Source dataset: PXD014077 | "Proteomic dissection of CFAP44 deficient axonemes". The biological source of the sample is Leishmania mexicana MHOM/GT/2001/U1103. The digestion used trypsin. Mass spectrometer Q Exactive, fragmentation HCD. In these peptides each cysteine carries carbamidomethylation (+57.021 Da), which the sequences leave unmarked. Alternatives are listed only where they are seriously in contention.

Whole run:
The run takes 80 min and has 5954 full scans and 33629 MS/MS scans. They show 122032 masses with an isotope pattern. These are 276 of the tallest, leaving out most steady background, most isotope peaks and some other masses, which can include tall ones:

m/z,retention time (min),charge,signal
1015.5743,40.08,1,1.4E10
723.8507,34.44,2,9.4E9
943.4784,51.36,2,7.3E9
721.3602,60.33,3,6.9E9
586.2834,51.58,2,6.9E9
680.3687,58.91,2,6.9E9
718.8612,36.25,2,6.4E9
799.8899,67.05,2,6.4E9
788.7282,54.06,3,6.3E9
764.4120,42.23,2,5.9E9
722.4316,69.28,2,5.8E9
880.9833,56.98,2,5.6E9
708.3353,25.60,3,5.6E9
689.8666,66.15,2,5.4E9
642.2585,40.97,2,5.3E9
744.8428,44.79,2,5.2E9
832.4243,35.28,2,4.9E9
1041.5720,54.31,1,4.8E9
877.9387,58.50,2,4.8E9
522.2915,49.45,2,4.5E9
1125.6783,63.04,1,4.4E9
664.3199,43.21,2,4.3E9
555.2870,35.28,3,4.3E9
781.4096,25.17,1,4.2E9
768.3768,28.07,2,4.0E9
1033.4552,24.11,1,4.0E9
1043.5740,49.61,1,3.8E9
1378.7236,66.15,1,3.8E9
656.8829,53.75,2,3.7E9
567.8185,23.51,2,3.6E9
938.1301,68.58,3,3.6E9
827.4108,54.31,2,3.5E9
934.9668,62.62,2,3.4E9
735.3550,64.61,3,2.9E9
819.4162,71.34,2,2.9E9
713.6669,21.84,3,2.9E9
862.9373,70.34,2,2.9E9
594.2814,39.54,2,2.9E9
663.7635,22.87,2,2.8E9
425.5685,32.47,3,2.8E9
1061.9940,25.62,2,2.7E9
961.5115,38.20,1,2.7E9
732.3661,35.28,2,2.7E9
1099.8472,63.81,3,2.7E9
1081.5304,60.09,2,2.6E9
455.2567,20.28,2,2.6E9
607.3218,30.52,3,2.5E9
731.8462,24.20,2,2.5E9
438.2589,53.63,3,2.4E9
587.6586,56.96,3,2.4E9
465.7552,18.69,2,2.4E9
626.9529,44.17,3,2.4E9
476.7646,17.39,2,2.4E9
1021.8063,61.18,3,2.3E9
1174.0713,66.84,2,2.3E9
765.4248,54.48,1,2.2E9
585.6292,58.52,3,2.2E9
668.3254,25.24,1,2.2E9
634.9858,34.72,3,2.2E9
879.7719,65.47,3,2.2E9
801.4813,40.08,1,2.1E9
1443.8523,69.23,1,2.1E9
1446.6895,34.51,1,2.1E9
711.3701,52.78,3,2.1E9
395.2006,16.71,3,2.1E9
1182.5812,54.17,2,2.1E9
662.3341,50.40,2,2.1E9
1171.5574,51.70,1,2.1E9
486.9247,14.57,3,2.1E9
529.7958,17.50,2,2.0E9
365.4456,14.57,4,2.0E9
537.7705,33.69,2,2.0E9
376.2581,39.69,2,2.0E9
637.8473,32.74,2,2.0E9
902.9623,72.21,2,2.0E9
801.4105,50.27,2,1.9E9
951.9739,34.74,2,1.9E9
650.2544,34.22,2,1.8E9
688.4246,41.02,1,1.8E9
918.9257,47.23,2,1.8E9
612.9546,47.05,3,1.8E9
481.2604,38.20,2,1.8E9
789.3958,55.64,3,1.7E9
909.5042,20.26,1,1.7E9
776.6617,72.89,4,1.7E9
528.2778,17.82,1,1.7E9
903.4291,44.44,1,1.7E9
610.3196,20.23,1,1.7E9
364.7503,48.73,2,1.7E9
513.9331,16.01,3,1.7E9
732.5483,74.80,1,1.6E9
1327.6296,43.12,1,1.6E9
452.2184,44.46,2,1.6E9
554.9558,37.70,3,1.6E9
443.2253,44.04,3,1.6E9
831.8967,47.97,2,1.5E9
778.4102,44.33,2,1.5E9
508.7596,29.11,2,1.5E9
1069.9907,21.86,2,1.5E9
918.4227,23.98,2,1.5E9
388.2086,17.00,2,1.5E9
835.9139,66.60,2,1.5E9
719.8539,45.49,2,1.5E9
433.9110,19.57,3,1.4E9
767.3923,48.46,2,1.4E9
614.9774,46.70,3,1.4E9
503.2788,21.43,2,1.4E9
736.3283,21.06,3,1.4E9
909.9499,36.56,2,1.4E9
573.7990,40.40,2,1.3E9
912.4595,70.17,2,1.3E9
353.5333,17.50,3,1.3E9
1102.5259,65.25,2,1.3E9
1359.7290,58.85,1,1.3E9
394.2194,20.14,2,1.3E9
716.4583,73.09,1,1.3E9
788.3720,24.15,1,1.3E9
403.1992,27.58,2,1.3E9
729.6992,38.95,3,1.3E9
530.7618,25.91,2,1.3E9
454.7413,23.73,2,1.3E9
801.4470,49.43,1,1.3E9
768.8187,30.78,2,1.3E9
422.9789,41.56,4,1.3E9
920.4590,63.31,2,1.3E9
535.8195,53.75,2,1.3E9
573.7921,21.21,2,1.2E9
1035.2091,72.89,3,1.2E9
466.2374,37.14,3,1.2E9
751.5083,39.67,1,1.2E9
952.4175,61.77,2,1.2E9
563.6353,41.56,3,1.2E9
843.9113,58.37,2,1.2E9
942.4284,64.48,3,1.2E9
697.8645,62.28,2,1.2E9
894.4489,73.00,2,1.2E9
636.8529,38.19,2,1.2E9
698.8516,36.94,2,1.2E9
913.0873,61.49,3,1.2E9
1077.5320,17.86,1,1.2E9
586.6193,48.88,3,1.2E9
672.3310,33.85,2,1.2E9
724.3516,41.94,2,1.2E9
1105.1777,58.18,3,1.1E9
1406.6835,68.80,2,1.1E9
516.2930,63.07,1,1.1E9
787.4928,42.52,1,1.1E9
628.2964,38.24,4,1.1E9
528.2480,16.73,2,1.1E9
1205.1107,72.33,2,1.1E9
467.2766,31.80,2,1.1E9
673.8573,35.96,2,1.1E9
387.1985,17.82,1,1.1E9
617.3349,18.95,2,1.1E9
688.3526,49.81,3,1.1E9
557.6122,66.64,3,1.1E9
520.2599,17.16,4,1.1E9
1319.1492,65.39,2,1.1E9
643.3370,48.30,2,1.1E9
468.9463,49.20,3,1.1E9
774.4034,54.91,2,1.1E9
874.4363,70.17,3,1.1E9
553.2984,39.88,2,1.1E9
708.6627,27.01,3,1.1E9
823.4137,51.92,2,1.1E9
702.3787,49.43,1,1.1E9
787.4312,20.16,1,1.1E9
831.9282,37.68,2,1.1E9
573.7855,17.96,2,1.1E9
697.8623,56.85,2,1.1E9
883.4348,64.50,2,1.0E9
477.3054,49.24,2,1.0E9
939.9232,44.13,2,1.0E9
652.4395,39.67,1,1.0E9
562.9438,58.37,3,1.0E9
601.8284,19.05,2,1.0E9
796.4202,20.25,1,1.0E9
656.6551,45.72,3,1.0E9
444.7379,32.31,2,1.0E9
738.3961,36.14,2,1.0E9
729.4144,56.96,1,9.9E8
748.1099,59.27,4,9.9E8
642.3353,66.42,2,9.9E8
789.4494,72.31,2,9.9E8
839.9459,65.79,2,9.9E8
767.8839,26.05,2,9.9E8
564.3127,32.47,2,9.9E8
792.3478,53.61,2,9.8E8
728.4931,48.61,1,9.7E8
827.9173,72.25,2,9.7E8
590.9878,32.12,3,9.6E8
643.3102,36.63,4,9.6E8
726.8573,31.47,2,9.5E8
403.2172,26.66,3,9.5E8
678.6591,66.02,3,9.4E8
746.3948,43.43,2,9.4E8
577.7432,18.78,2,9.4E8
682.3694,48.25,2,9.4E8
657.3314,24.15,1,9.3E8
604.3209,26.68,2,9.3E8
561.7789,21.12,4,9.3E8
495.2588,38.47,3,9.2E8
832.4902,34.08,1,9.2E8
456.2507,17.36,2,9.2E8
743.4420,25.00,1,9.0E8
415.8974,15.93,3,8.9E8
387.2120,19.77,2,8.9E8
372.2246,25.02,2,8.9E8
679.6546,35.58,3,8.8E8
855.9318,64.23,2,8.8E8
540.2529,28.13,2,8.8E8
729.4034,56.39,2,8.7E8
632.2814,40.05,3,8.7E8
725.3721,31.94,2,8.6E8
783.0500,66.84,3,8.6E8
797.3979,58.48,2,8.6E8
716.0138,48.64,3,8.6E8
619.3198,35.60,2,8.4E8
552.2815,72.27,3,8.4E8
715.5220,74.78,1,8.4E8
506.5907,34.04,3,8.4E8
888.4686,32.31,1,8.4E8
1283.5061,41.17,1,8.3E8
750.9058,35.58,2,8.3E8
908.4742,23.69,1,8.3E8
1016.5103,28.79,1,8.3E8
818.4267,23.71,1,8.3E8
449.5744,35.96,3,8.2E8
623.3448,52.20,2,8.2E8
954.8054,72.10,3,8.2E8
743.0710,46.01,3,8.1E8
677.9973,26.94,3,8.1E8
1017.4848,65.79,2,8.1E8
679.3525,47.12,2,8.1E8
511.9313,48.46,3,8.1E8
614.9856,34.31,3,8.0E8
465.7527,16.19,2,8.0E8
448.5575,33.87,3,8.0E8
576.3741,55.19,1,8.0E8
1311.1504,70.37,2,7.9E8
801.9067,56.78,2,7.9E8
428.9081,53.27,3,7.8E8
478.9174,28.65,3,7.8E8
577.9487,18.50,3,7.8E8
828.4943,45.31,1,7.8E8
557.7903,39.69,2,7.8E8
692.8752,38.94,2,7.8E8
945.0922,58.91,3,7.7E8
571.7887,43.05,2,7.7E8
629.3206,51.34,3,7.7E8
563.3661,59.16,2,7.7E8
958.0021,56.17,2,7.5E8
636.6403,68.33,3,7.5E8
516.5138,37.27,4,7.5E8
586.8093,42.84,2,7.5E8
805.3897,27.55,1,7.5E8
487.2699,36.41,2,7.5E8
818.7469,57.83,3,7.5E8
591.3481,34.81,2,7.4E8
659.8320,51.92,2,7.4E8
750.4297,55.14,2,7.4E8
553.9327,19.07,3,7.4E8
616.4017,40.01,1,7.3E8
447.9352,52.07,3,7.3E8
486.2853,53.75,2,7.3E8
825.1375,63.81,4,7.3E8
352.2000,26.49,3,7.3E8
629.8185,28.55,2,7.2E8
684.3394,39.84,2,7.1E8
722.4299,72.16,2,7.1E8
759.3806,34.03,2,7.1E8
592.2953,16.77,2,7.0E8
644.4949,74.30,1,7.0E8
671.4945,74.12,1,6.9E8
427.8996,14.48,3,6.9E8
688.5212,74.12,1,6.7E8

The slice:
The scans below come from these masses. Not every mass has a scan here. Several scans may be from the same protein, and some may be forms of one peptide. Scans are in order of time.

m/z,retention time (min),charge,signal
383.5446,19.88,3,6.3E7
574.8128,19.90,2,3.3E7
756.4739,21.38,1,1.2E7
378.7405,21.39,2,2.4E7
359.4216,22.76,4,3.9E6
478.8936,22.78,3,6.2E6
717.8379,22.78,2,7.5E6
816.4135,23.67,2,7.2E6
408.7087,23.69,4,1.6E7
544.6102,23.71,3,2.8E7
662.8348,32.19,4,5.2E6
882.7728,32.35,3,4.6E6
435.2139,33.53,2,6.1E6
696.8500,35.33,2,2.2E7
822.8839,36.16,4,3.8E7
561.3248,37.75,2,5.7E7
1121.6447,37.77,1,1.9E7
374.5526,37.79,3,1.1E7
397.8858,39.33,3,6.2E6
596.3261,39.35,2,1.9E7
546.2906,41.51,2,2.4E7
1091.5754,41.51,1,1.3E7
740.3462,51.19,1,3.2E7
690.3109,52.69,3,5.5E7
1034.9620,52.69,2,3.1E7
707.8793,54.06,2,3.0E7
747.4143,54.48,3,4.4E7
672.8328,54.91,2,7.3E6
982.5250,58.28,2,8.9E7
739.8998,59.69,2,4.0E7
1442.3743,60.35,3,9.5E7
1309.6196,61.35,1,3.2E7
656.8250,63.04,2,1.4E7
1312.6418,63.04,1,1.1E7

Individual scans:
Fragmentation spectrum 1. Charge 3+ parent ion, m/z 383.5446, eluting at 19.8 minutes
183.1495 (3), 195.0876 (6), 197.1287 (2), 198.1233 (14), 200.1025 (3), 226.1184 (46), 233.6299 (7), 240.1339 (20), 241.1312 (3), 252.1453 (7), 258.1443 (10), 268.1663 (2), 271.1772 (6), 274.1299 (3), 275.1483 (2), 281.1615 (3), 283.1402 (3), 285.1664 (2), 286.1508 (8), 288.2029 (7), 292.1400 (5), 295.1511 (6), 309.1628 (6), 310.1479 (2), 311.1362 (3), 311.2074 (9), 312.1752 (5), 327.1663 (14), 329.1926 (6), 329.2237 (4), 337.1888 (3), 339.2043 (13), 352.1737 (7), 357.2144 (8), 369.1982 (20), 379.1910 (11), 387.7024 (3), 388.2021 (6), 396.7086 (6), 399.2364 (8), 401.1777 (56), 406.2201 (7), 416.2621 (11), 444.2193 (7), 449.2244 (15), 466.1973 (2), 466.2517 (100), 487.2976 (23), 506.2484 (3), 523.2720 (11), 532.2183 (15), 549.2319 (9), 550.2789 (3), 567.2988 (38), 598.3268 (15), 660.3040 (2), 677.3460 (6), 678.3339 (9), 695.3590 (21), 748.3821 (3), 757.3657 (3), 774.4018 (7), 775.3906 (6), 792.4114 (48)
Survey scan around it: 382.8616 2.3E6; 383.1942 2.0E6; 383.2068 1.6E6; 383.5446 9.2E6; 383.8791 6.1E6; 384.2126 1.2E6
First choice: LGSVPQTPGHR (99%)
Protein: Uncharacterized protein (LMXM_33_0010, E9B4G7)
Fragment annotation:
  195.0876 GH internal
  197.1287 VP internal
  198.1233 PQ-CO internal
  226.1184 PQ internal
  233.6299 y4 2+
  240.1339 b3-H2O
  258.1443 b3
  275.1483 y5-H2O 2+
  292.1400 PGH internal
  295.1511 y2-NH3
  312.1752 y2
  327.1663 PQT internal
  339.2043 b4-H2O
  352.1737 y3-NH3
  357.2144 b4
  369.1982 y3
  387.7024 y7-H2O 2+
  396.7086 y7 2+
  449.2244 y4-NH3
  466.2517 y4
  550.2789 y5-NH3
  567.2988 y5
  677.3460 y6-H2O
  678.3339 y6-NH3
  695.3590 y6
  774.4018 y7-H2O
  775.3906 y7-NH3
  792.4114 y7
Apparently also in the isolation window: REDMQAQLR [z=3] - b2 286.1508, y2 288.2029, b3 401.1777, y3 416.2621, y4 487.2976, b4 532.2183

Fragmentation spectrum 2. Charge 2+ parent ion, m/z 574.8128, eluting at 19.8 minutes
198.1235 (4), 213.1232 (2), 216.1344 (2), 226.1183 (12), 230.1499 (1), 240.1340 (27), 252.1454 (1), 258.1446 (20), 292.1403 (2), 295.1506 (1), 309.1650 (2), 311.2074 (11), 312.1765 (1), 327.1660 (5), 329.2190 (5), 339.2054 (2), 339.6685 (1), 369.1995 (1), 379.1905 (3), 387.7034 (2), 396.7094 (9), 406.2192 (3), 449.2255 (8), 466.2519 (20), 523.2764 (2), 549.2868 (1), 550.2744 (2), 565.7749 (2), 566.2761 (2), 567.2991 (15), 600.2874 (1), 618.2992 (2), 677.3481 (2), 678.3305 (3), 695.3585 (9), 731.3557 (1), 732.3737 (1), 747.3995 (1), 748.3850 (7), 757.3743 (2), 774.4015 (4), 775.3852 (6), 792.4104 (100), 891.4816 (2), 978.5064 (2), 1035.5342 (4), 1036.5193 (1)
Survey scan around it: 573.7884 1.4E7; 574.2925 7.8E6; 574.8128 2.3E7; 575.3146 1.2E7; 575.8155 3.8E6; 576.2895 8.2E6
Same neutral mass as scan 1, at another charge and at about the same time. Recurring here: scan 1's b3, y2, y3, y4, y5, y6, y7 and y7 2+.
First choice: LGSVPQTPGHR (99%)
Protein: Uncharacterized protein (LMXM_33_0010, E9B4G7)
Fragment annotation:
  198.1235 PQ-CO internal
  226.1183 PQ internal
  230.1499 a3
  240.1340 b3-H2O
  258.1446 b3
  292.1403 PGH internal
  295.1506 y2-NH3
  312.1765 y2
  327.1660 PQT internal
  339.2054 b4-H2O
  339.6685 y6-NH3 2+
  369.1995 y3
  387.7034 y7-H2O 2+
  396.7094 y7 2+
  449.2255 y4-NH3
  466.2519 y4
  549.2868 y5-H2O
  550.2744 y5-NH3
  567.2991 y5
  618.2992 PQTPGH internal
  677.3481 y6-H2O
  678.3305 y6-NH3
  695.3585 y6
  774.4015 y7-H2O
  775.3852 y7-NH3
  792.4104 y7
  891.4816 y8
  978.5064 y9
  1035.5342 y10

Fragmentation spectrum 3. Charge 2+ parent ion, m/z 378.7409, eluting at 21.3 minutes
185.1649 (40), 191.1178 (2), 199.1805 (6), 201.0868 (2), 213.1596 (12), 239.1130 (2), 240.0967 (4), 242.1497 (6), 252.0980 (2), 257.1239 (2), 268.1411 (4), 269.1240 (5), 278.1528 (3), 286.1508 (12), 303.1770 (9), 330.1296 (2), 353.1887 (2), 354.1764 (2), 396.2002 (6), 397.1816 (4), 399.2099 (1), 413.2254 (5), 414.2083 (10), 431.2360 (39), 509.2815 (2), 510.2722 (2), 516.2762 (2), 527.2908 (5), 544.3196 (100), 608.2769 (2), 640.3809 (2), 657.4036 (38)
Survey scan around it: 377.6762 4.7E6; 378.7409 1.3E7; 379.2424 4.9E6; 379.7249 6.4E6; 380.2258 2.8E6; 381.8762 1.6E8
First choice: VLLAGQR (98%)
Protein: Uncharacterized protein (LMXM_28_2190, E9B040)
Fragment annotation:
  185.1649 a2
  213.1596 b2
  242.1497 LAG internal
  257.1239 AGQ internal
  286.1508 y2-NH3
  303.1770 y2
  413.2254 y4-H2O
  414.2083 y4-NH3
  431.2360 y4
  527.2908 y5-NH3
  544.3196 y5
  640.3809 y6-NH3
  657.4036 y6

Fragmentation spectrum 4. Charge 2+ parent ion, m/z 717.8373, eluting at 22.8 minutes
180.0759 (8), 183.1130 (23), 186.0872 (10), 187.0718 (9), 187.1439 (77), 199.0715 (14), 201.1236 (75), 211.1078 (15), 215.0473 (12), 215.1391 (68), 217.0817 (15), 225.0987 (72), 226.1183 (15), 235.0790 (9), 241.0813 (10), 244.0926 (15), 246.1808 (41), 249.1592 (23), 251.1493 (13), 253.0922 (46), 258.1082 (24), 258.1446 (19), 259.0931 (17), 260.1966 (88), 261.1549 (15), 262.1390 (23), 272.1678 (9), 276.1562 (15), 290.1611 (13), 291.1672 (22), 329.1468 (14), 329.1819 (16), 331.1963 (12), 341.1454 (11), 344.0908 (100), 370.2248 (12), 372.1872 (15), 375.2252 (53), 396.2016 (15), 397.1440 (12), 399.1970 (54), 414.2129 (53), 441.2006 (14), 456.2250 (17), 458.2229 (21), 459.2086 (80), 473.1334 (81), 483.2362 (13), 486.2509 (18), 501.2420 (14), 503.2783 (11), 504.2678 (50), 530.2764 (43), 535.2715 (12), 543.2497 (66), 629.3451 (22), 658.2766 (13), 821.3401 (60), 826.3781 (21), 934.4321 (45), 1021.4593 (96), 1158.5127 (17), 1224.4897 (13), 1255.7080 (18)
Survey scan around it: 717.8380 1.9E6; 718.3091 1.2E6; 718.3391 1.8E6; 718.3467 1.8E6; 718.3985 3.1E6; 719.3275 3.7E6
First choice: YLHSIYDGSHDK (99%)
Protein: Endonuclease/exonuclease/phosphatase domain-containing protein (LMXM_34_0710, E9B5V1)
Fragment annotation:
  249.1592 a2
  262.1390 y2
  396.2016 b3-H2O
  397.1440 DGSH internal
  399.1970 y3
  414.2129 b3
  483.2362 b4-H2O
  501.2420 b4
  543.2497 y5
  658.2766 y6
  821.3401 y7
  934.4321 y8
  1021.4593 y9
  1158.5127 y10

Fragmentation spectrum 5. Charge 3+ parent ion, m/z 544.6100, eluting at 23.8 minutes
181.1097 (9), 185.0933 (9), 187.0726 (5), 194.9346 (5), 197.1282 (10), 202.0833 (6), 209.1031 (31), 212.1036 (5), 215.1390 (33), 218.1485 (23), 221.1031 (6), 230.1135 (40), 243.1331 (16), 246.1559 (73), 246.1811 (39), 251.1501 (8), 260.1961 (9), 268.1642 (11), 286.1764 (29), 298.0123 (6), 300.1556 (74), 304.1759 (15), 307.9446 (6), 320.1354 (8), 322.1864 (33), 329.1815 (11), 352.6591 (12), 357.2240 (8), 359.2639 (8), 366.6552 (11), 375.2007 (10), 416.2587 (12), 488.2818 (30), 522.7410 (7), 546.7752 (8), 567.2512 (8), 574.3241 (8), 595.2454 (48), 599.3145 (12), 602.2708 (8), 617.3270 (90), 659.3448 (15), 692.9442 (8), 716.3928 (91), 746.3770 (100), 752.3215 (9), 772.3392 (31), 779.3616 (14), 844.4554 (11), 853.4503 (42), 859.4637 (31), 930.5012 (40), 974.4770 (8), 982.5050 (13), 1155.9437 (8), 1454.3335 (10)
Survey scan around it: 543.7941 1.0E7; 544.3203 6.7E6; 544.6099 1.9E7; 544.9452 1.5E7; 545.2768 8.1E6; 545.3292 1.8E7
First choice: ALHAEQEHVELEAR (99%)
Protein: Dynein arm light chain (LMXM_24_0840, E9AWS5)
Fragment annotation:
  181.1097 HA-CO internal
  209.1031 HA internal
  215.1390 EL-CO internal
  243.1331 EL internal
  246.1559 y2
  251.1501 LH internal
  304.1759 b3-H2O
  322.1864 b3
  375.2007 y3
  488.2818 y4
  546.7752 y9-H2O 2+
  599.3145 y5-H2O
  617.3270 y5
  716.3928 y6
  779.3616 b7
  853.4503 y7
  982.5050 y8

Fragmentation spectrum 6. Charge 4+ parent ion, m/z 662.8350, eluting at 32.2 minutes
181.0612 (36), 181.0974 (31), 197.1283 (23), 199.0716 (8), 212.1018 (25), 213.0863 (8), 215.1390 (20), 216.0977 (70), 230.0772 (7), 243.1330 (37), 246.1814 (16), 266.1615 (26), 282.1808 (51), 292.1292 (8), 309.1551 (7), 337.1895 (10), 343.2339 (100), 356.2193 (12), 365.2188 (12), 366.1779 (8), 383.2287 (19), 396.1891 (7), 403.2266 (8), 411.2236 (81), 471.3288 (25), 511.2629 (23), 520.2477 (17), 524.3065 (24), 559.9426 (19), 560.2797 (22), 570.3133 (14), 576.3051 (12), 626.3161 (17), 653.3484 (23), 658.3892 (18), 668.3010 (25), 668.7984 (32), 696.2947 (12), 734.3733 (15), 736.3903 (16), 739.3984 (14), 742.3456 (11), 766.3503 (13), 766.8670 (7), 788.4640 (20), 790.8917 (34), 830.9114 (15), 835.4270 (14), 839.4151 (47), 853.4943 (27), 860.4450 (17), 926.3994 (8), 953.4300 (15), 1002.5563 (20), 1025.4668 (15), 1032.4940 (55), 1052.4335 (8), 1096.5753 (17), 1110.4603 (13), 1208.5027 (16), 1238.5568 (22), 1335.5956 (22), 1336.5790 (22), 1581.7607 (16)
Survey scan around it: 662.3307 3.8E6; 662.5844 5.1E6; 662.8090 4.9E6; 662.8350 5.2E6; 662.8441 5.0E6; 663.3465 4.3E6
First choice: SQPALELETPPNSGENEGSTHKPVK picked at isotope +2 (99%)
Protein: Endonuclease/exonuclease/phosphatase domain-containing protein (LMXM_34_0710, E9B5V1)
Fragment annotation:
  199.0716 b2-NH3
  216.0977 b2
  246.1814 y2
  266.1615 y7 3+
  282.1808 PAL internal
  309.1551 PPN internal
  343.2339 y3
  356.2193 LEL internal
  366.1779 b4-H2O
  396.1891 PPNS internal
  411.2236 PALE internal
  471.3288 y4
  524.3065 PALEL internal
  559.9426 y16 3+
  560.2797 y16 3+ M+1
  626.3161 b6
  653.3484 PALELE internal
  739.3984 b7
  790.8917 y15 2+
  839.4151 y16 2+
  853.4943 y8
  1096.5753 y10

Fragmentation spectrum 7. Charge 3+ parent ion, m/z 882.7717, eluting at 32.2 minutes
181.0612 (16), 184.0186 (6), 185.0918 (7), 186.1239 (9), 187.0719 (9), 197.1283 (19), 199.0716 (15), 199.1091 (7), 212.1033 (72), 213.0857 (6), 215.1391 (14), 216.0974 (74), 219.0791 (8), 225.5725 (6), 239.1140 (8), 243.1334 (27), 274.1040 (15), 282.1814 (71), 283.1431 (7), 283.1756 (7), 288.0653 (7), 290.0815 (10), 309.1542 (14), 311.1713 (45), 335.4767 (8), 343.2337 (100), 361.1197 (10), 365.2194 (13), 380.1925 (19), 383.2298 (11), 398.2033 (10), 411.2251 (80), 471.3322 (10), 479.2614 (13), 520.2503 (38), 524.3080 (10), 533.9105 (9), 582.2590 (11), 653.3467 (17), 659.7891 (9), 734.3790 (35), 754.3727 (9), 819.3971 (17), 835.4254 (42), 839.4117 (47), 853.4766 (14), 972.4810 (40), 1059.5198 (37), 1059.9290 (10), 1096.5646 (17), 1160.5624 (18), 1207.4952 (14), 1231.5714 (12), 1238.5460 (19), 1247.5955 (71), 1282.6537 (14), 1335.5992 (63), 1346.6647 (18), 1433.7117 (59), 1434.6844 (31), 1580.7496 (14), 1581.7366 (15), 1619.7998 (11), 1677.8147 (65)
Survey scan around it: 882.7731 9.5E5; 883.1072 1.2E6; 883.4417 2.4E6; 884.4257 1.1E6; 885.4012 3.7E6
First choice: SQPALELETPPNSGENEGSTHKPVK (90%)
Protein: Endonuclease/exonuclease/phosphatase domain-containing protein (LMXM_34_0710, E9B5V1)
Fragment annotation:
  199.0716 b2-NH3
  216.0974 b2
  274.1040 SGE internal
  282.1814 PAL internal
  309.1542 PPN internal
  343.2337 y3
  411.2251 PALE internal
  471.3322 y4
  479.2614 b5-H2O
  524.3080 PALEL internal
  653.3467 PALELE internal
  839.4117 y16 2+
  853.4766 y8
  1096.5646 y10
  1282.6537 y12
  1346.6647 b13-H2O
  1580.7496 y15
  1677.8147 y16

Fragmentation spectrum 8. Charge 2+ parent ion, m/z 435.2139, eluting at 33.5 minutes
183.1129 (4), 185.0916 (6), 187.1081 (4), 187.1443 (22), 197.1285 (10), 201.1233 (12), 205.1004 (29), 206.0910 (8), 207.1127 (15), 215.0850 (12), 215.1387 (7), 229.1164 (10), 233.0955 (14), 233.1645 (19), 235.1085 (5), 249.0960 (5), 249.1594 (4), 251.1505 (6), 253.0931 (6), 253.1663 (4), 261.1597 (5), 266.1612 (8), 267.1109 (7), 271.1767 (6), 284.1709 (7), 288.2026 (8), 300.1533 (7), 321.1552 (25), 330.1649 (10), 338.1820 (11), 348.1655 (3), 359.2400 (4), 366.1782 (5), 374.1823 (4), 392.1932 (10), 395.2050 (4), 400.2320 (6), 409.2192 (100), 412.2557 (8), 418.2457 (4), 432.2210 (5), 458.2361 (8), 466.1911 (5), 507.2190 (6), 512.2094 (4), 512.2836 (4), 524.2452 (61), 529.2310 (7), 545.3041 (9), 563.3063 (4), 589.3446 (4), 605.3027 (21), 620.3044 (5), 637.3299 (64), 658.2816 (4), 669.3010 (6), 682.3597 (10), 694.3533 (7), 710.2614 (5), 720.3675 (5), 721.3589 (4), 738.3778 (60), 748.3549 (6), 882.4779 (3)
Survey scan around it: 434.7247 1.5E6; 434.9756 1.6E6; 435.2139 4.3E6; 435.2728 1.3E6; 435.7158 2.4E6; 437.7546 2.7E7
First choice: MTLDAYR (99%)
Protein: Dynein arm light chain (LMXM_24_0840, E9AWS5)
Fragment annotation:
  187.1443 TL-CO internal
  197.1285 TL-H2O internal
  201.1233 LD-CO internal
  205.1004 a2
  207.1127 AY-CO internal
  215.0850 b2-H2O
  215.1387 TL internal
  229.1164 LD internal
  233.0955 b2
  235.1085 AY internal
  300.1533 LDA internal
  321.1552 y2-NH3
  330.1649 TLD internal
  338.1820 y2
  392.1932 y3-NH3
  409.2192 y3
  507.2190 y4-NH3
  524.2452 y4
  620.3044 y5-NH3
  637.3299 y5
  720.3675 y6-H2O
  738.3778 y6

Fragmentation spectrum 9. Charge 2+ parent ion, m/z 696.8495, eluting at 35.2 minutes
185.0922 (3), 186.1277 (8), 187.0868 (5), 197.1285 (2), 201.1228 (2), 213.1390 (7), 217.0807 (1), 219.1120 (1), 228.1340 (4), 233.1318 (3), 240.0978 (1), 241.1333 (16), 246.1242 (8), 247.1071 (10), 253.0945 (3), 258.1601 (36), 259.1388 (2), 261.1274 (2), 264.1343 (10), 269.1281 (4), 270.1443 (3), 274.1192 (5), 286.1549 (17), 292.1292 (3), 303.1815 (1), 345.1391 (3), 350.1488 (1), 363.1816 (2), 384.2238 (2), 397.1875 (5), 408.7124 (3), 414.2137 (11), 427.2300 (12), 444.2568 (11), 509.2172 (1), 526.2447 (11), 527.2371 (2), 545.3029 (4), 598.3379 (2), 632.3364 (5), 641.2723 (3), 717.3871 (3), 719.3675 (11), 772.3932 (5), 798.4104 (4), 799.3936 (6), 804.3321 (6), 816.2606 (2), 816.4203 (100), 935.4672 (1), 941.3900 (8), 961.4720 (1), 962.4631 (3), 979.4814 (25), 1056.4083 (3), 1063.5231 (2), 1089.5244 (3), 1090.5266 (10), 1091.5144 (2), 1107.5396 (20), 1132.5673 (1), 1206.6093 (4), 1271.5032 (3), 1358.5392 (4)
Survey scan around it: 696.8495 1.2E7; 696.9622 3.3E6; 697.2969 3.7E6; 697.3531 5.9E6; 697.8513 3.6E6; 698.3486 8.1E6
First choice: WVQYPSSTPATR (99%)
Protein: Dynein arm light chain (LMXM_24_0840, E9AWS5)
Fragment annotation:
  185.0922 PS internal
  228.1340 VQ internal
  258.1601 a2
  259.1388 y2-NH3
  264.1343 QY-CO internal
  270.1443 TPA internal
  286.1549 b2
  292.1292 QY internal
  397.1875 b3-NH3
  408.7124 y8 2+
  414.2137 b3
  427.2300 y4-NH3
  444.2568 y4
  545.3029 y5
  632.3364 y6
  719.3675 y7
  798.4104 y8-H2O
  799.3936 y8-NH3
  816.4203 y8
  961.4720 y9-H2O
  962.4631 y9-NH3
  979.4814 y9
  1089.5244 y10-H2O
  1107.5396 y10
  1206.6093 y11

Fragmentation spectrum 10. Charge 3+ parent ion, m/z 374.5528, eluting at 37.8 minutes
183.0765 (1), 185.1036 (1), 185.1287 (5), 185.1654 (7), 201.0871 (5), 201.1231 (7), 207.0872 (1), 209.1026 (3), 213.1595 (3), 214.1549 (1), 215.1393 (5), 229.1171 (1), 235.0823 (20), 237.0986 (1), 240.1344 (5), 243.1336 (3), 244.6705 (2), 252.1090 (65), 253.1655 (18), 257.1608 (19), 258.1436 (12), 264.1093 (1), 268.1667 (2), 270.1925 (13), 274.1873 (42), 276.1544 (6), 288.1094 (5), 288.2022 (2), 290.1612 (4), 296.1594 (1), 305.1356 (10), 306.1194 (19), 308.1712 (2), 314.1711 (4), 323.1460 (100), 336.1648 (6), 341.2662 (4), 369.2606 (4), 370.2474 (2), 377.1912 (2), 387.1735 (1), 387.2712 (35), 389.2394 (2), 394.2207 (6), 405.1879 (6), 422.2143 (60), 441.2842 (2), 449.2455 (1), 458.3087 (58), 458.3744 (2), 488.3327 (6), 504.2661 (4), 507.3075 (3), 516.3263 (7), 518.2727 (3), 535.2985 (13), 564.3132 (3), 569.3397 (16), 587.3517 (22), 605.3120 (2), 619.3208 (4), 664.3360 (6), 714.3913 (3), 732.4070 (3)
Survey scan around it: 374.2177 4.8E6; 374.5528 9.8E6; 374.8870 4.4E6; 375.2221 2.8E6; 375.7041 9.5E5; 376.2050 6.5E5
First choice: NHAVLEAIVR (99%)
Protein: Uncharacterized protein (LMXM_33_0010, E9B4G7)
Fragment annotation:
  183.0765 EA-H2O internal
  185.1287 AI internal
  185.1654 VL-CO internal
  201.0871 EA internal
  209.1026 HA internal
  213.1595 VL internal
  215.1393 LE-CO internal
  235.0823 b2-NH3
  243.1336 LE internal
  252.1090 b2
  257.1608 y2-NH3
  274.1873 y2
  296.1594 LEA-H2O internal
  305.1356 b3-H2O
  306.1194 b3-NH3
  308.1712 HAV internal
  314.1711 LEA internal
  323.1460 b3
  370.2474 y3-NH3
  387.2712 y3
  394.2207 a4
  405.1879 b4-NH3
  422.2143 b4
  441.2842 y4-NH3
  458.3087 y4
  507.3075 a5
  518.2727 b5-NH3
  535.2985 b5
  569.3397 y5-H2O
  587.3517 y5
  664.3360 b6
Apparently also in the isolation window: IRVFTDIEK [z=3] - b2 270.1925, y2 276.1544, b3 369.2606, y3 389.2394, y4 504.2661, b4 516.3263, y5 605.3120, b6 732.4070

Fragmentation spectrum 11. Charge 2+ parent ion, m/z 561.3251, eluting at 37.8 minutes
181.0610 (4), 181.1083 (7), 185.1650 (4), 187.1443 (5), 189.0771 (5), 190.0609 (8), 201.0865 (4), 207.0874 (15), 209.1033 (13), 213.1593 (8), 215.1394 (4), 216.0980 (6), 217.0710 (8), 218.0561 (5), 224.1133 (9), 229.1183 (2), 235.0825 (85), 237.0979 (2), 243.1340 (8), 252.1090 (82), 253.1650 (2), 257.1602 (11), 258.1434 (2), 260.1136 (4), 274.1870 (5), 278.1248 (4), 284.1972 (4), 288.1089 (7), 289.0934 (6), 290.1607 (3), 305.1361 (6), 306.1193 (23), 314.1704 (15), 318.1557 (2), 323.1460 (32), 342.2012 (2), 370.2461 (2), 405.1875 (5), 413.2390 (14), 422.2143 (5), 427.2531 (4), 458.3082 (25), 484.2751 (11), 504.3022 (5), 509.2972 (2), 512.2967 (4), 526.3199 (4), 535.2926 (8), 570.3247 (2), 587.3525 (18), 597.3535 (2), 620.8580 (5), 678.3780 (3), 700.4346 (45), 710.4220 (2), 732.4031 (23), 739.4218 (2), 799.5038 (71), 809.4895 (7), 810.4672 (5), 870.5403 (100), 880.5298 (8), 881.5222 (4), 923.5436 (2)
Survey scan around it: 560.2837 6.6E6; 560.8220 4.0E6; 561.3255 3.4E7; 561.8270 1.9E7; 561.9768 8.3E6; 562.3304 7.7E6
Same neutral mass as scan 10, at another charge and at about the same time. The peaks in common include that scan's b2, b3, b4, b5, y2, y4 and y5.
First choice: NHAVLEAIVR (99%)
Protein: Uncharacterized protein (LMXM_33_0010, E9B4G7)
Fragment annotation:
  181.1083 HA-CO internal
  185.1650 VL-CO internal
  201.0865 EA internal
  209.1033 HA internal
  213.1593 VL internal
  215.1394 LE-CO internal
  224.1133 a2
  235.0825 b2-NH3
  243.1340 LE internal
  252.1090 b2
  257.1602 y2-NH3
  274.1870 y2
  284.1972 AVL internal
  305.1361 b3-H2O
  306.1193 b3-NH3
  314.1704 LEA internal
  323.1460 b3
  342.2012 VLE internal
  370.2461 y3-NH3
  405.1875 b4-NH3
  413.2390 AVLE internal
  422.2143 b4
  427.2531 LEAI internal
  458.3082 y4
  504.3022 y9 2+
  535.2926 b5
  570.3247 y5-NH3
  587.3525 y5
  700.4346 y6
  799.5038 y7
  870.5403 y8

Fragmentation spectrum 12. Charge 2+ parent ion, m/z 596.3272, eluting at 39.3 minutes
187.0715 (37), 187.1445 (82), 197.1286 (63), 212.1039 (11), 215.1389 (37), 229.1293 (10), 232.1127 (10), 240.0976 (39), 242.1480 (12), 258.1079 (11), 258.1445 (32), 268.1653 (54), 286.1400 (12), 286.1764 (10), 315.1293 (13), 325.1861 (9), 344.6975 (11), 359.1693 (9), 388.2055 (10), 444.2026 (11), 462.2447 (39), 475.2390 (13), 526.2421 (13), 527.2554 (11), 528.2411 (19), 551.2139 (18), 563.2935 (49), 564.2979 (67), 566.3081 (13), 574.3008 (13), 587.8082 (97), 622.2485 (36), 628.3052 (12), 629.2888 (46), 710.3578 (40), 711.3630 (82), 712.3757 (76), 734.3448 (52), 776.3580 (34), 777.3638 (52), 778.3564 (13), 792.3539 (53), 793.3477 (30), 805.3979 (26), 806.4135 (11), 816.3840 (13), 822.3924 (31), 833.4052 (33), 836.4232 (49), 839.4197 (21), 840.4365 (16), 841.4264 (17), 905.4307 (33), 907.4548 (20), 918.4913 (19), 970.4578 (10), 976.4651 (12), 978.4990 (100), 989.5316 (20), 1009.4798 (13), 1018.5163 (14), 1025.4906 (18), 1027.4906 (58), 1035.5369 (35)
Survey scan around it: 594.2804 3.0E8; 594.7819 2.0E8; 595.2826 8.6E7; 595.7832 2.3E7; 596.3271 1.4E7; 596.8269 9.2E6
First choice: RGFNVCVIAR (90%)
Protein: Uncharacterized protein (LMXM_33_0010, E9B4G7)
Fragment annotation:
  229.1293 y2-NH3
  475.2390 b4
  587.8082 precursor-NH3 2+
  816.3840 b7-NH3
  833.4052 b7
  1018.5163 y9-NH3
  1035.5369 y9

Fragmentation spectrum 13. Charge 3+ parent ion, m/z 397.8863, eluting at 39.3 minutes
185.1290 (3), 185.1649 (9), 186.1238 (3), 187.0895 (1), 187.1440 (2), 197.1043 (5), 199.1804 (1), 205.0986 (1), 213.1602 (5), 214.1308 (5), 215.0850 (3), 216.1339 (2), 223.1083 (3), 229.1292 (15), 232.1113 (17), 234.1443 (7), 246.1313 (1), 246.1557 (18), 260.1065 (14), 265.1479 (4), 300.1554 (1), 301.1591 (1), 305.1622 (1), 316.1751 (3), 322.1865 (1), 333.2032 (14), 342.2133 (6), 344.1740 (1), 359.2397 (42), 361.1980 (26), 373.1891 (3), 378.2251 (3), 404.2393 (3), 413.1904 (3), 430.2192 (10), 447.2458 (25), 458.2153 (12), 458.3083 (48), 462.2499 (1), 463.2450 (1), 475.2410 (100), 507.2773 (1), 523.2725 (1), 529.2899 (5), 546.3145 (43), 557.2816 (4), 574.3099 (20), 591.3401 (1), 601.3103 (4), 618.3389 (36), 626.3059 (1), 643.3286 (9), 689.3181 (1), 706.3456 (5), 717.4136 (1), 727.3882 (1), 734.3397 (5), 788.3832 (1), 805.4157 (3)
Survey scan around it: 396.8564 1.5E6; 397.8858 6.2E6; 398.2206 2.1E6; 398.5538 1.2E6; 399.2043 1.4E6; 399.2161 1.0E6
First choice: RGFNVCVIAR (99%)
Protein: Uncharacterized protein (LMXM_33_0010, E9B4G7)
Fragment annotation:
  185.1290 IA internal
  185.1649 VI-CO internal
  197.1043 b2-NH3
  205.0986 GF internal
  213.1602 VI internal
  214.1308 b2
  229.1292 y2-NH3
  232.1113 VC-CO internal
  246.1557 y2
  260.1065 VC internal
  301.1591 y5-NH3 2+
  333.2032 a3
  342.2133 y3-NH3
  344.1740 b3-NH3
  359.2397 y3
  361.1980 b3
  373.1891 CVI internal
  447.2458 a4
  458.2153 b4-NH3
  458.3083 y4
  475.2410 b4
  546.3145 a5
  557.2816 b5-NH3
  574.3099 b5
  601.3103 y5-NH3
  618.3389 y5
  706.3456 a6
  717.4136 y6
  734.3397 b6

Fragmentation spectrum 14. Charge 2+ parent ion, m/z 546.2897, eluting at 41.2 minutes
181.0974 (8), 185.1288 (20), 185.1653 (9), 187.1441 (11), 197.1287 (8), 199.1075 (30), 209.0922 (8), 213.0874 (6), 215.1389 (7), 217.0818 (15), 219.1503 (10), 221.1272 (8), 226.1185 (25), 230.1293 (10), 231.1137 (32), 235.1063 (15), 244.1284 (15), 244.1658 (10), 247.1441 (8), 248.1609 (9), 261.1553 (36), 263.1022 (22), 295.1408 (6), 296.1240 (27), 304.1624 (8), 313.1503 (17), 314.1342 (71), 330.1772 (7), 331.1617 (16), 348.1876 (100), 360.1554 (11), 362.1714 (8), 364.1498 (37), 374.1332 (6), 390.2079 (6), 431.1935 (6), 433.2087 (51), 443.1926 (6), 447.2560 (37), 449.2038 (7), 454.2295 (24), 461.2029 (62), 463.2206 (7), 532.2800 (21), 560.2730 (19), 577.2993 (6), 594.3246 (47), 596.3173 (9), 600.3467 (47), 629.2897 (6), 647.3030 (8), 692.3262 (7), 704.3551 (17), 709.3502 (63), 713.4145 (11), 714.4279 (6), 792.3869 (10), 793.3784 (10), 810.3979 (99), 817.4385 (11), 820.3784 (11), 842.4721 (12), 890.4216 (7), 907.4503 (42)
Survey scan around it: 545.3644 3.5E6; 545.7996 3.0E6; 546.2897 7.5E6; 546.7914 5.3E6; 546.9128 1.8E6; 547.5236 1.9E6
First choice: ALPTDFVSNK (99%)
Protein: Uncharacterized protein (LMXM_33_0010, E9B4G7)
Fragment annotation:
  181.0974 PT-H2O internal
  185.1288 b2
  199.1075 PT internal
  217.0818 TD internal
  219.1503 FV-CO internal
  235.1063 DF-CO internal
  244.1284 y2-NH3
  247.1441 FV internal
  261.1553 y2
  263.1022 DF internal
  296.1240 PTD-H2O internal
  314.1342 PTD internal
  330.1772 y3-H2O
  331.1617 y3-NH3
  348.1876 y3
  362.1714 DFV internal
  364.1498 TDF internal
  447.2560 y4
  449.2038 DFVS internal
  454.2295 y8 2+
  461.2029 PTDF internal
  463.2206 TDFV internal
  560.2730 PTDFV internal
  577.2993 y5-NH3
  594.3246 y5
  647.3030 PTDFVS internal
  692.3262 y6-NH3
  709.3502 y6
  792.3869 y7-H2O
  793.3784 y7-NH3
  810.3979 y7
  890.4216 y8-NH3
  907.4503 y8

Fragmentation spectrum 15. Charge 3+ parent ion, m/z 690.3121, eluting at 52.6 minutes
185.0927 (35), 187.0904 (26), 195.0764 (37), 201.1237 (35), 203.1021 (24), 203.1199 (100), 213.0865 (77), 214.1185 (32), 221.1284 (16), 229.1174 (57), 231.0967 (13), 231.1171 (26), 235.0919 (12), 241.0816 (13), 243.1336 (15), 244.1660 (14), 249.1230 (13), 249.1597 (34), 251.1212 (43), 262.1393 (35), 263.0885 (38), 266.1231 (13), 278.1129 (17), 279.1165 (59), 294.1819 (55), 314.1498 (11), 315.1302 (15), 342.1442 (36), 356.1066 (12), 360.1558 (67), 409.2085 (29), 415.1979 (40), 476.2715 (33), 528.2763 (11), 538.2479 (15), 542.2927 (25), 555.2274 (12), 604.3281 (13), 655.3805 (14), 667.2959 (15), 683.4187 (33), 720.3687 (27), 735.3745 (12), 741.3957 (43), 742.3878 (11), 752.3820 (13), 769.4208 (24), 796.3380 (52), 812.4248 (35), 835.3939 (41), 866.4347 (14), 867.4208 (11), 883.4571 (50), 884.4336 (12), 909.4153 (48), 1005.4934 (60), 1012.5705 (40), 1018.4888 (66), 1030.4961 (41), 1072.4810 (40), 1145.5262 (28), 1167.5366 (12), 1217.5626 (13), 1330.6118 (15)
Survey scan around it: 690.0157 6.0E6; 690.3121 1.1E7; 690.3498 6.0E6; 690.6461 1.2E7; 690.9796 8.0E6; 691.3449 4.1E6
First choice: ETFMMVNADSMAHQTLDK (99%)
Protein: Uncharacterized protein (LMXM_33_0010, E9B4G7)
Fragment annotation:
  203.1021 a2
  213.0865 b2-H2O
  231.0967 b2
  262.1393 y2
  360.1558 b3-H2O
  476.2715 y4
  604.3281 y5
  741.3957 y6
  812.4248 y7
  1030.4961 y9
  1145.5262 y10
  1330.6118 y12

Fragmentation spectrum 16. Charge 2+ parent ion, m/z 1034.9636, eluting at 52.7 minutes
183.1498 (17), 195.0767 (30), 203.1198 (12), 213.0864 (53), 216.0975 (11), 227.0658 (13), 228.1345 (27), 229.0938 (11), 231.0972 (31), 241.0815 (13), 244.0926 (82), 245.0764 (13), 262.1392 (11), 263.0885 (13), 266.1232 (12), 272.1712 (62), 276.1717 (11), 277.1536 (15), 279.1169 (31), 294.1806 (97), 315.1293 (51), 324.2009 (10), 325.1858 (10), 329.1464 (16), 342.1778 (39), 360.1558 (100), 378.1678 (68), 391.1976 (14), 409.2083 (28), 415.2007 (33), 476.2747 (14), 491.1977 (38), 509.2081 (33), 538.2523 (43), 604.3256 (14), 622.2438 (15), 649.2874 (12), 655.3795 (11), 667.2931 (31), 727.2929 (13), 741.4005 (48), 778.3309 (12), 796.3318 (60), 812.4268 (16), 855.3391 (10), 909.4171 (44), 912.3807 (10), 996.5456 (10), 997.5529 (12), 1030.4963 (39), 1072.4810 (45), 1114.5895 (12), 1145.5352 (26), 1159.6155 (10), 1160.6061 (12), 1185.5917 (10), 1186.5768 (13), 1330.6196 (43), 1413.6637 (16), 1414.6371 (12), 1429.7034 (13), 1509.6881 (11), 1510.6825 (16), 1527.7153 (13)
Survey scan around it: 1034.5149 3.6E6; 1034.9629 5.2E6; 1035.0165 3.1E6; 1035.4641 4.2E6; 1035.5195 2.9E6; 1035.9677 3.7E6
The same neutral mass as scan 15, in a different charge state and at about the same time. Recurring here: that scan's y2, y4, y5, y6, y7, y9, y10 and y12.
First choice: ETFMMVNADSMAHQTLDK (99%)
Protein: Uncharacterized protein (LMXM_33_0010, E9B4G7)
Fragment annotation:
  213.0864 b2-H2O
  231.0972 b2
  262.1392 y2
  360.1558 b3-H2O
  378.1678 b3
  476.2747 y4
  491.1977 b4-H2O
  509.2081 b4
  604.3256 y5
  622.2438 b5-H2O
  741.4005 y6
  812.4268 y7
  1030.4963 y9
  1145.5352 y10
  1330.6196 y12

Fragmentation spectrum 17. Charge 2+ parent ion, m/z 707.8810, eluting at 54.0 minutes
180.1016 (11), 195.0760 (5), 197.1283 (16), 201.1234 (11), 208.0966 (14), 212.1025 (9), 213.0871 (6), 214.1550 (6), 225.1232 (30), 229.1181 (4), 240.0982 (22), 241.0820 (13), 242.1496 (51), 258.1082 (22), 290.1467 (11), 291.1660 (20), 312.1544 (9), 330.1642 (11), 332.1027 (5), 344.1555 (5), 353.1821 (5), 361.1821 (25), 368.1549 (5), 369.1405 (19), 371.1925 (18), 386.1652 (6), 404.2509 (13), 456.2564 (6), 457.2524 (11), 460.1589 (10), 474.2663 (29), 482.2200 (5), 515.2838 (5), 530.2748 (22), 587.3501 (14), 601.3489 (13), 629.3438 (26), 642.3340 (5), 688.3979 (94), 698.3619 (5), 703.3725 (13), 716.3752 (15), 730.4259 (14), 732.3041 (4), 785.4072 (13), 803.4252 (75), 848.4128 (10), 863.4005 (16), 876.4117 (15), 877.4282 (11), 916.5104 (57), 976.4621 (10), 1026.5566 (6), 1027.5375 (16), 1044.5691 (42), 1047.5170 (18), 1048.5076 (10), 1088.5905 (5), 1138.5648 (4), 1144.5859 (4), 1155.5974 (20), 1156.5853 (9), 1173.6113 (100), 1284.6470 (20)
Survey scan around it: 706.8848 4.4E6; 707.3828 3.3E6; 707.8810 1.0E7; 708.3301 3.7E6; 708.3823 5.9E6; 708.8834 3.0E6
First choice: LQEQLDTLLADR (99%)
Protein: Dynein arm light chain (LMXM_24_0840, E9AWS5)
Fragment annotation:
  201.1234 LD-CO internal
  214.1550 a2
  225.1232 b2-NH3
  229.1181 LD internal
  240.0982 QE-H2O internal
  242.1496 b2
  258.1082 QE internal
  290.1467 y2
  312.1544 LDT-H2O internal
  330.1642 LDT internal
  344.1555 y3-NH3
  353.1821 b3-H2O
  361.1821 y3
  368.1549 QEQ-H2O internal
  371.1925 b3
  386.1652 QEQ internal
  456.2564 y4-H2O
  474.2663 y4
  482.2200 b4-NH3
  587.3501 y5
  642.3340 y11-H2O 2+
  688.3979 y6
  785.4072 y7-H2O
  803.4252 y7
  916.5104 y8
  1026.5566 y9-H2O
  1027.5375 y9-NH3
  1044.5691 y9
  1155.5974 y10-H2O
  1156.5853 y10-NH3
  1173.6113 y10
  1284.6470 y11-NH3

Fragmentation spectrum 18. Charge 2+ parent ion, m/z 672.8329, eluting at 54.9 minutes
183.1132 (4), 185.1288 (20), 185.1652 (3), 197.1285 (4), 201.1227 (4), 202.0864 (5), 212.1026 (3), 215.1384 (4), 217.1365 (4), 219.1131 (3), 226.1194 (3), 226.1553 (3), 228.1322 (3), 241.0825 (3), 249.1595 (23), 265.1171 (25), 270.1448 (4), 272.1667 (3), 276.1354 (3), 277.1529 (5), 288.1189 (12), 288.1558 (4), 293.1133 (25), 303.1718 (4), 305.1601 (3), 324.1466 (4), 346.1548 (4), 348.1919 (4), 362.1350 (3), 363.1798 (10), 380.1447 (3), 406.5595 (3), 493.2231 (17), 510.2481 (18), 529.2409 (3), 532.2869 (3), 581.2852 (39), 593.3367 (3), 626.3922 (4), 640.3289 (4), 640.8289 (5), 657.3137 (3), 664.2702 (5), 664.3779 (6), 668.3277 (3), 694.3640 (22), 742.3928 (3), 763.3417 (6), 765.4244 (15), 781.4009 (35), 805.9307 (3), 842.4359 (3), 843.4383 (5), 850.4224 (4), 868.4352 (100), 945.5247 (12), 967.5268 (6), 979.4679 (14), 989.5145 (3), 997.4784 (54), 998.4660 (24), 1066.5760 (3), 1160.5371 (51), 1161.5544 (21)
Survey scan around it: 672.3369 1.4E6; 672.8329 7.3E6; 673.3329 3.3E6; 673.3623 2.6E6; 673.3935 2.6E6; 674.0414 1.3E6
First choice: ALYESSIAFGMR (99%)
Protein: Dynein arm light chain (LMXM_24_0840, E9AWS5)
Fragment annotation:
  183.1132 SI-H2O internal
  185.1288 b2
  201.1227 SI internal
  219.1131 AF internal
  249.1595 LY-CO internal
  265.1171 YE-CO internal
  270.1448 SSI-H2O internal
  276.1354 AFG internal
  277.1529 LY internal
  288.1558 SSI internal
  293.1133 YE internal
  346.1548 y3-NH3
  348.1919 b3
  362.1350 YES-H2O internal
  363.1798 y3
  380.1447 YES internal
  493.2231 y4-NH3
  510.2481 y4
  581.2852 y5
  694.3640 y6
  781.4009 y7
  850.4224 y8-H2O
  868.4352 y8
  979.4679 y9-H2O
  997.4784 y9
  1160.5371 y10

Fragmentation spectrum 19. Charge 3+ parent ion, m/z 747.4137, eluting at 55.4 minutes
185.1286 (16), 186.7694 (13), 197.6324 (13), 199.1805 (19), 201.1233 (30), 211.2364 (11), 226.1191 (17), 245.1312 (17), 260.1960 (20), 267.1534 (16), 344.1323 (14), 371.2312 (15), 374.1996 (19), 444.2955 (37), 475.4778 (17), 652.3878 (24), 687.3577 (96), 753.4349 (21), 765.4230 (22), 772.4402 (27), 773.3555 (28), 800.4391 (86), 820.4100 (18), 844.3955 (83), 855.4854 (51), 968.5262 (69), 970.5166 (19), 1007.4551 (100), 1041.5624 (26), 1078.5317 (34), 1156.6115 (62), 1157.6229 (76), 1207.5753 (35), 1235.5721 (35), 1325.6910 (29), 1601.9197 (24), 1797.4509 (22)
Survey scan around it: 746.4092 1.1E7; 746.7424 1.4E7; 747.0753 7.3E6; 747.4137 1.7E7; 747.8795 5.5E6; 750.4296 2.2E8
First choice: SRQPAFLLAGDLNTTAHGIVR picked at isotope +3 (90%)
Protein: Endonuclease/exonuclease/phosphatase domain-containing protein (LMXM_34_0710, E9B5V1)
Fragment annotation:
  444.2955 y4
  652.3878 y6
  687.3577 b6
  753.4349 y7
  772.4402 a7
  800.4391 b7
  968.5262 y9
  1156.6115 b11
  1157.6229 b11 M+1

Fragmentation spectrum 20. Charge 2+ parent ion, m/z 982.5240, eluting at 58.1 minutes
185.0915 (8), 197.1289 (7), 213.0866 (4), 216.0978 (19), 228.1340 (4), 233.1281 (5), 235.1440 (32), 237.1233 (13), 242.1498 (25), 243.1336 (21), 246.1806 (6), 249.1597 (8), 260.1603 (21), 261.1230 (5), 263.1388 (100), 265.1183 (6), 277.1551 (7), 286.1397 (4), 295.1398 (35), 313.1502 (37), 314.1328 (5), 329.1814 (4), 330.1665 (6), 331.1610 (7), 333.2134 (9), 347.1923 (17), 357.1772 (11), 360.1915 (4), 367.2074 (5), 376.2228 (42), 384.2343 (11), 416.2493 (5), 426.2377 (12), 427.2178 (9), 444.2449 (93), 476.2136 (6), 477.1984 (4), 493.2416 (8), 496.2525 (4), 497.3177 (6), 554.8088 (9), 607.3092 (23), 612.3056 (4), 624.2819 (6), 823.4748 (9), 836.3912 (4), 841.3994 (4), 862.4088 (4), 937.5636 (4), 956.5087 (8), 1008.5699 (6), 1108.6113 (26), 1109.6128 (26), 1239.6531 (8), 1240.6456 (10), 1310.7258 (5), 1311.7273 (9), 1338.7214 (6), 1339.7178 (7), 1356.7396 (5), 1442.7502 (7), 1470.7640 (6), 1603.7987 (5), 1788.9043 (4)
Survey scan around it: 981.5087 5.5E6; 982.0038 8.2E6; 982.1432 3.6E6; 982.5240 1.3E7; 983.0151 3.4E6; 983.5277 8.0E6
First choice: TYETLTANLQTVVNPTKA (55%)
Protein: Dynein arm light chain (LMXM_24_0840, E9AWS5), if the peptide is right
Fragment annotation:
  237.1233 a2
  265.1183 b2
  416.2493 y4
  477.1984 b4-H2O
  1338.7214 y13-H2O
  1339.7178 y13-NH3
  1356.7396 y13

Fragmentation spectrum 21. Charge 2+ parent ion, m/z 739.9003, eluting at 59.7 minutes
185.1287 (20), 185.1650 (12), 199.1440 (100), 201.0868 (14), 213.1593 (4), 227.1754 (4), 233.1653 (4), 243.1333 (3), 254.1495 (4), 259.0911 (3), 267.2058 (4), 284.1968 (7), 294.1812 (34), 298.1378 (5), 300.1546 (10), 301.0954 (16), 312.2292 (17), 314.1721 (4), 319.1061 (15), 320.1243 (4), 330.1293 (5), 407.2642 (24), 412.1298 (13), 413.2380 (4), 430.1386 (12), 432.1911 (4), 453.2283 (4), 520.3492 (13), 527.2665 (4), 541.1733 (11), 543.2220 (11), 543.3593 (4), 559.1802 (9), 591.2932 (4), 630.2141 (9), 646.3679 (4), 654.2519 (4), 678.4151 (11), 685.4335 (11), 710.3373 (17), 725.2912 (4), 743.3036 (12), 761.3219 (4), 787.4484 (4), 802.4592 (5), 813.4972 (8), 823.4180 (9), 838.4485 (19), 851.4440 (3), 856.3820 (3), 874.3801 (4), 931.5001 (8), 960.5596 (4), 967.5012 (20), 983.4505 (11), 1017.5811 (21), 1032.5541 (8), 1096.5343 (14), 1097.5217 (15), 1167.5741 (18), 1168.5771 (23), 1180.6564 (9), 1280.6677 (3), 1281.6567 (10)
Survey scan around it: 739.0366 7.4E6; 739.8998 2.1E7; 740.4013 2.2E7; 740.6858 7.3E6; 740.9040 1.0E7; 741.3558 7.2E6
First choice: VVIAEECGTLLFK (75%)
Fragment annotation:
  199.1440 b2
  284.1968 VIA internal
  294.1812 y2
  301.0954 CGT-H2O internal
  312.2292 b3
  314.1721 IAE internal
  319.1061 CGT internal
  330.1293 AEE internal
  407.2642 y3
  413.2380 VIAE internal
  432.1911 CGTL internal
  520.3492 y4
  678.4151 y6
  838.4485 y7
  967.5012 y8
  1096.5343 y9
  1167.5741 y10
  1168.5771 y10 M+1
  1280.6677 y11

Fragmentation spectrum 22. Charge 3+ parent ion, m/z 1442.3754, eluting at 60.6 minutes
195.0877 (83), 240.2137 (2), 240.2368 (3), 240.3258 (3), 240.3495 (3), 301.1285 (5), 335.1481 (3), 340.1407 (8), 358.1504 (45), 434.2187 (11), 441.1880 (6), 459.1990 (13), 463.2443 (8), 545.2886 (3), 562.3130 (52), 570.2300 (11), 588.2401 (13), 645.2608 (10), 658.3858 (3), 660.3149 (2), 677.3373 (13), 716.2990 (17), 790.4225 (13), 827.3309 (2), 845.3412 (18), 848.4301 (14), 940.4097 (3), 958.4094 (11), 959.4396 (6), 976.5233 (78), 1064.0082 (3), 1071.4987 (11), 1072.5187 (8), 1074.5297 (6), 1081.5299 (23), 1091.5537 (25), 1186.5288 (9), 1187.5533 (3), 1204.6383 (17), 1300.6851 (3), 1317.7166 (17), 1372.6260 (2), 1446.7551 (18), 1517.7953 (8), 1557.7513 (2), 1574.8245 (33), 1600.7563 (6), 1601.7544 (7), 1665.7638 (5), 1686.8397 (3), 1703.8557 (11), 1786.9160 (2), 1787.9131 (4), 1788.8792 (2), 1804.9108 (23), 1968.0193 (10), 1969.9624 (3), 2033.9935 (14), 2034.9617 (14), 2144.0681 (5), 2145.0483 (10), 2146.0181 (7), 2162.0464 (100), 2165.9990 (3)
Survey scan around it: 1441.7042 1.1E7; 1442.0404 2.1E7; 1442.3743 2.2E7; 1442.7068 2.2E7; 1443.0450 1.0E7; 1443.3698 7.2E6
First choice: not identified

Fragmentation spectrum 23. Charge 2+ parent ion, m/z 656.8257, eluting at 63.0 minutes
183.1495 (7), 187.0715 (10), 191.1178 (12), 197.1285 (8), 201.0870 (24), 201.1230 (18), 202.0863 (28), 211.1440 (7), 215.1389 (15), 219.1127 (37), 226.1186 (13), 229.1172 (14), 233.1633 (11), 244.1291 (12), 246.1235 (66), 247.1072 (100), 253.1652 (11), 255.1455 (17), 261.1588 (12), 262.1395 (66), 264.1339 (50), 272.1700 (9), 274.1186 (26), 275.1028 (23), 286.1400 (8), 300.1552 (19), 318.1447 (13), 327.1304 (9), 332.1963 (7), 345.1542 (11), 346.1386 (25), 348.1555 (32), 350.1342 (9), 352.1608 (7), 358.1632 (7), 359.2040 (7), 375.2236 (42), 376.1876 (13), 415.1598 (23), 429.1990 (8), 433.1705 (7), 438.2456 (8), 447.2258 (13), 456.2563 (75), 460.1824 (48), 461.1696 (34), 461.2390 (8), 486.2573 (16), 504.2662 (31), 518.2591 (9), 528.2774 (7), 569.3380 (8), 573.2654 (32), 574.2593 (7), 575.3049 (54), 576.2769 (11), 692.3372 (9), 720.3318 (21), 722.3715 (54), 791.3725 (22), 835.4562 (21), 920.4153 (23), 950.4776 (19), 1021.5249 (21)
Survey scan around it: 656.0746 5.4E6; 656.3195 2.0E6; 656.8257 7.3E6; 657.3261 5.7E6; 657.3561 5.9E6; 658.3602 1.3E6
First choice: QYADLFAELDK (99%)
Protein: Uncharacterized protein (LMXM_33_0010, E9B4G7)
Fragment annotation:
  187.0715 AD internal
  191.1178 FA-CO internal
  201.0870 AE internal
  201.1230 DL-CO internal
  219.1127 FA internal
  229.1172 DL internal
  233.1633 LF-CO internal
  244.1291 y2-H2O
  261.1588 LF internal
  262.1395 y2
  264.1339 a2
  274.1186 b2-H2O
  275.1028 b2-NH3
  300.1552 ADL internal
  332.1963 LFA internal
  345.1542 b3-H2O
  346.1386 b3-NH3
  348.1555 FAE internal
  350.1342 YAD internal
  358.1632 ELD internal
  375.2236 y3
  376.1876 DLF internal
  429.1990 AELD internal
  447.2258 ADLF internal
  460.1824 b4-H2O
  461.1696 b4-NH3
  461.2390 LFAE internal
  486.2573 y4-H2O
  504.2662 y4
  573.2654 b5-H2O
  575.3049 y5
  720.3318 b6-H2O
  722.3715 y6
  791.3725 b7-H2O
  835.4562 y7
  920.4153 b8-H2O
  950.4776 y8
  1021.5249 y9

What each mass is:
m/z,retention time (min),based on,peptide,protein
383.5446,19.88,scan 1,LGSVPQTPGHR,Uncharacterized protein (E9B4G7)
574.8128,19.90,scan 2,LGSVPQTPGHR,Uncharacterized protein (E9B4G7)
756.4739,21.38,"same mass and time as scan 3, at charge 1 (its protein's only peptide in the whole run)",VLLAGQR,Uncharacterized protein (E9B040) (rests on one peptide)
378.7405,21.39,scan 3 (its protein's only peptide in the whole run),VLLAGQR,Uncharacterized protein (E9B040) (rests on one peptide)
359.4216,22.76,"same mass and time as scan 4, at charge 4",YLHSIYDGSHDK,Endonuclease/exonuclease/phosphatase domain-containing protein (E9B5V1)
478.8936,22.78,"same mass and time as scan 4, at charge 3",YLHSIYDGSHDK,Endonuclease/exonuclease/phosphatase domain-containing protein (E9B5V1)
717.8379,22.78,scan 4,YLHSIYDGSHDK,Endonuclease/exonuclease/phosphatase domain-containing protein (E9B5V1)
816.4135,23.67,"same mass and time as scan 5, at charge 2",ALHAEQEHVELEAR,Dynein arm light chain (E9AWS5)
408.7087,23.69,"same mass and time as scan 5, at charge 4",ALHAEQEHVELEAR,Dynein arm light chain (E9AWS5)
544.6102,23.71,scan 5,ALHAEQEHVELEAR,Dynein arm light chain (E9AWS5)
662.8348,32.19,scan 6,SQPALELETPPNSGENEGSTHKPVK picked at isotope +2,Endonuclease/exonuclease/phosphatase domain-containing protein (E9B5V1)
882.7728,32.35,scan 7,SQPALELETPPNSGENEGSTHKPVK,Endonuclease/exonuclease/phosphatase domain-containing protein (E9B5V1)
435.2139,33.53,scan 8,MTLDAYR,Dynein arm light chain (E9AWS5)
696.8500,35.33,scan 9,WVQYPSSTPATR,Dynein arm light chain (E9AWS5)
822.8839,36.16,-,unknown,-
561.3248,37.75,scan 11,NHAVLEAIVR,Uncharacterized protein (E9B4G7)
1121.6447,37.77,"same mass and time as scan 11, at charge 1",NHAVLEAIVR,Uncharacterized protein (E9B4G7)
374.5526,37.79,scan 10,NHAVLEAIVR,Uncharacterized protein (E9B4G7)
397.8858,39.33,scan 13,RGFNVCVIAR,Uncharacterized protein (E9B4G7)
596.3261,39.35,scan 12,RGFNVCVIAR,Uncharacterized protein (E9B4G7)
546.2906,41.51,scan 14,ALPTDFVSNK,Uncharacterized protein (E9B4G7)
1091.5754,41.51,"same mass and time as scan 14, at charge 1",ALPTDFVSNK,Uncharacterized protein (E9B4G7)
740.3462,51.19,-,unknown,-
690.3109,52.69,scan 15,ETFMMVNADSMAHQTLDK,Uncharacterized protein (E9B4G7)
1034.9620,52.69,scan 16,ETFMMVNADSMAHQTLDK,Uncharacterized protein (E9B4G7)
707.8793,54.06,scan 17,LQEQLDTLLADR,Dynein arm light chain (E9AWS5)
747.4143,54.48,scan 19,SRQPAFLLAGDLNTTAHGIVR picked at isotope +3,Endonuclease/exonuclease/phosphatase domain-containing protein (E9B5V1)
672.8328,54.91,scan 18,ALYESSIAFGMR,Dynein arm light chain (E9AWS5)
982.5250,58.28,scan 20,TYETLTANLQTVVNPTKA (uncertain),"Dynein arm light chain (E9AWS5), if the peptide is right"
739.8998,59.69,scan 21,VVIAEECGTLLFK (uncertain),-
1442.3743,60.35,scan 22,unknown,-
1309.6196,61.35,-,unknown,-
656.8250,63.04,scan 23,QYADLFAELDK,Uncharacterized protein (E9B4G7)
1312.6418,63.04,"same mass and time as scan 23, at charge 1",QYADLFAELDK,Uncharacterized protein (E9B4G7)

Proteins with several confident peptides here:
- Scans 1, 2, 10, 11, 12, 13, 14, 15, 16 and 23: 6 peptides of Uncharacterized protein (LMXM_33_0010, E9B4G7). These scans cover residues 65-74, 107-117 and 241-289 of its 306 residues.
- Scans 4, 6, 7 and 19: 3 peptides of Endonuclease/exonuclease/phosphatase domain-containing protein (LMXM_34_0710, E9B5V1). These scans cover residues 124-148, 255-275 and 429-440 of its 531 residues.
- Scans 5, 8, 9, 17 and 18: 5 peptides of Dynein arm light chain (LMXM_24_0840, E9AWS5). These scans cover residues 63-74, 80-91, 137-155 and 157-170 of its 237 residues. Scan 20 may belong here too.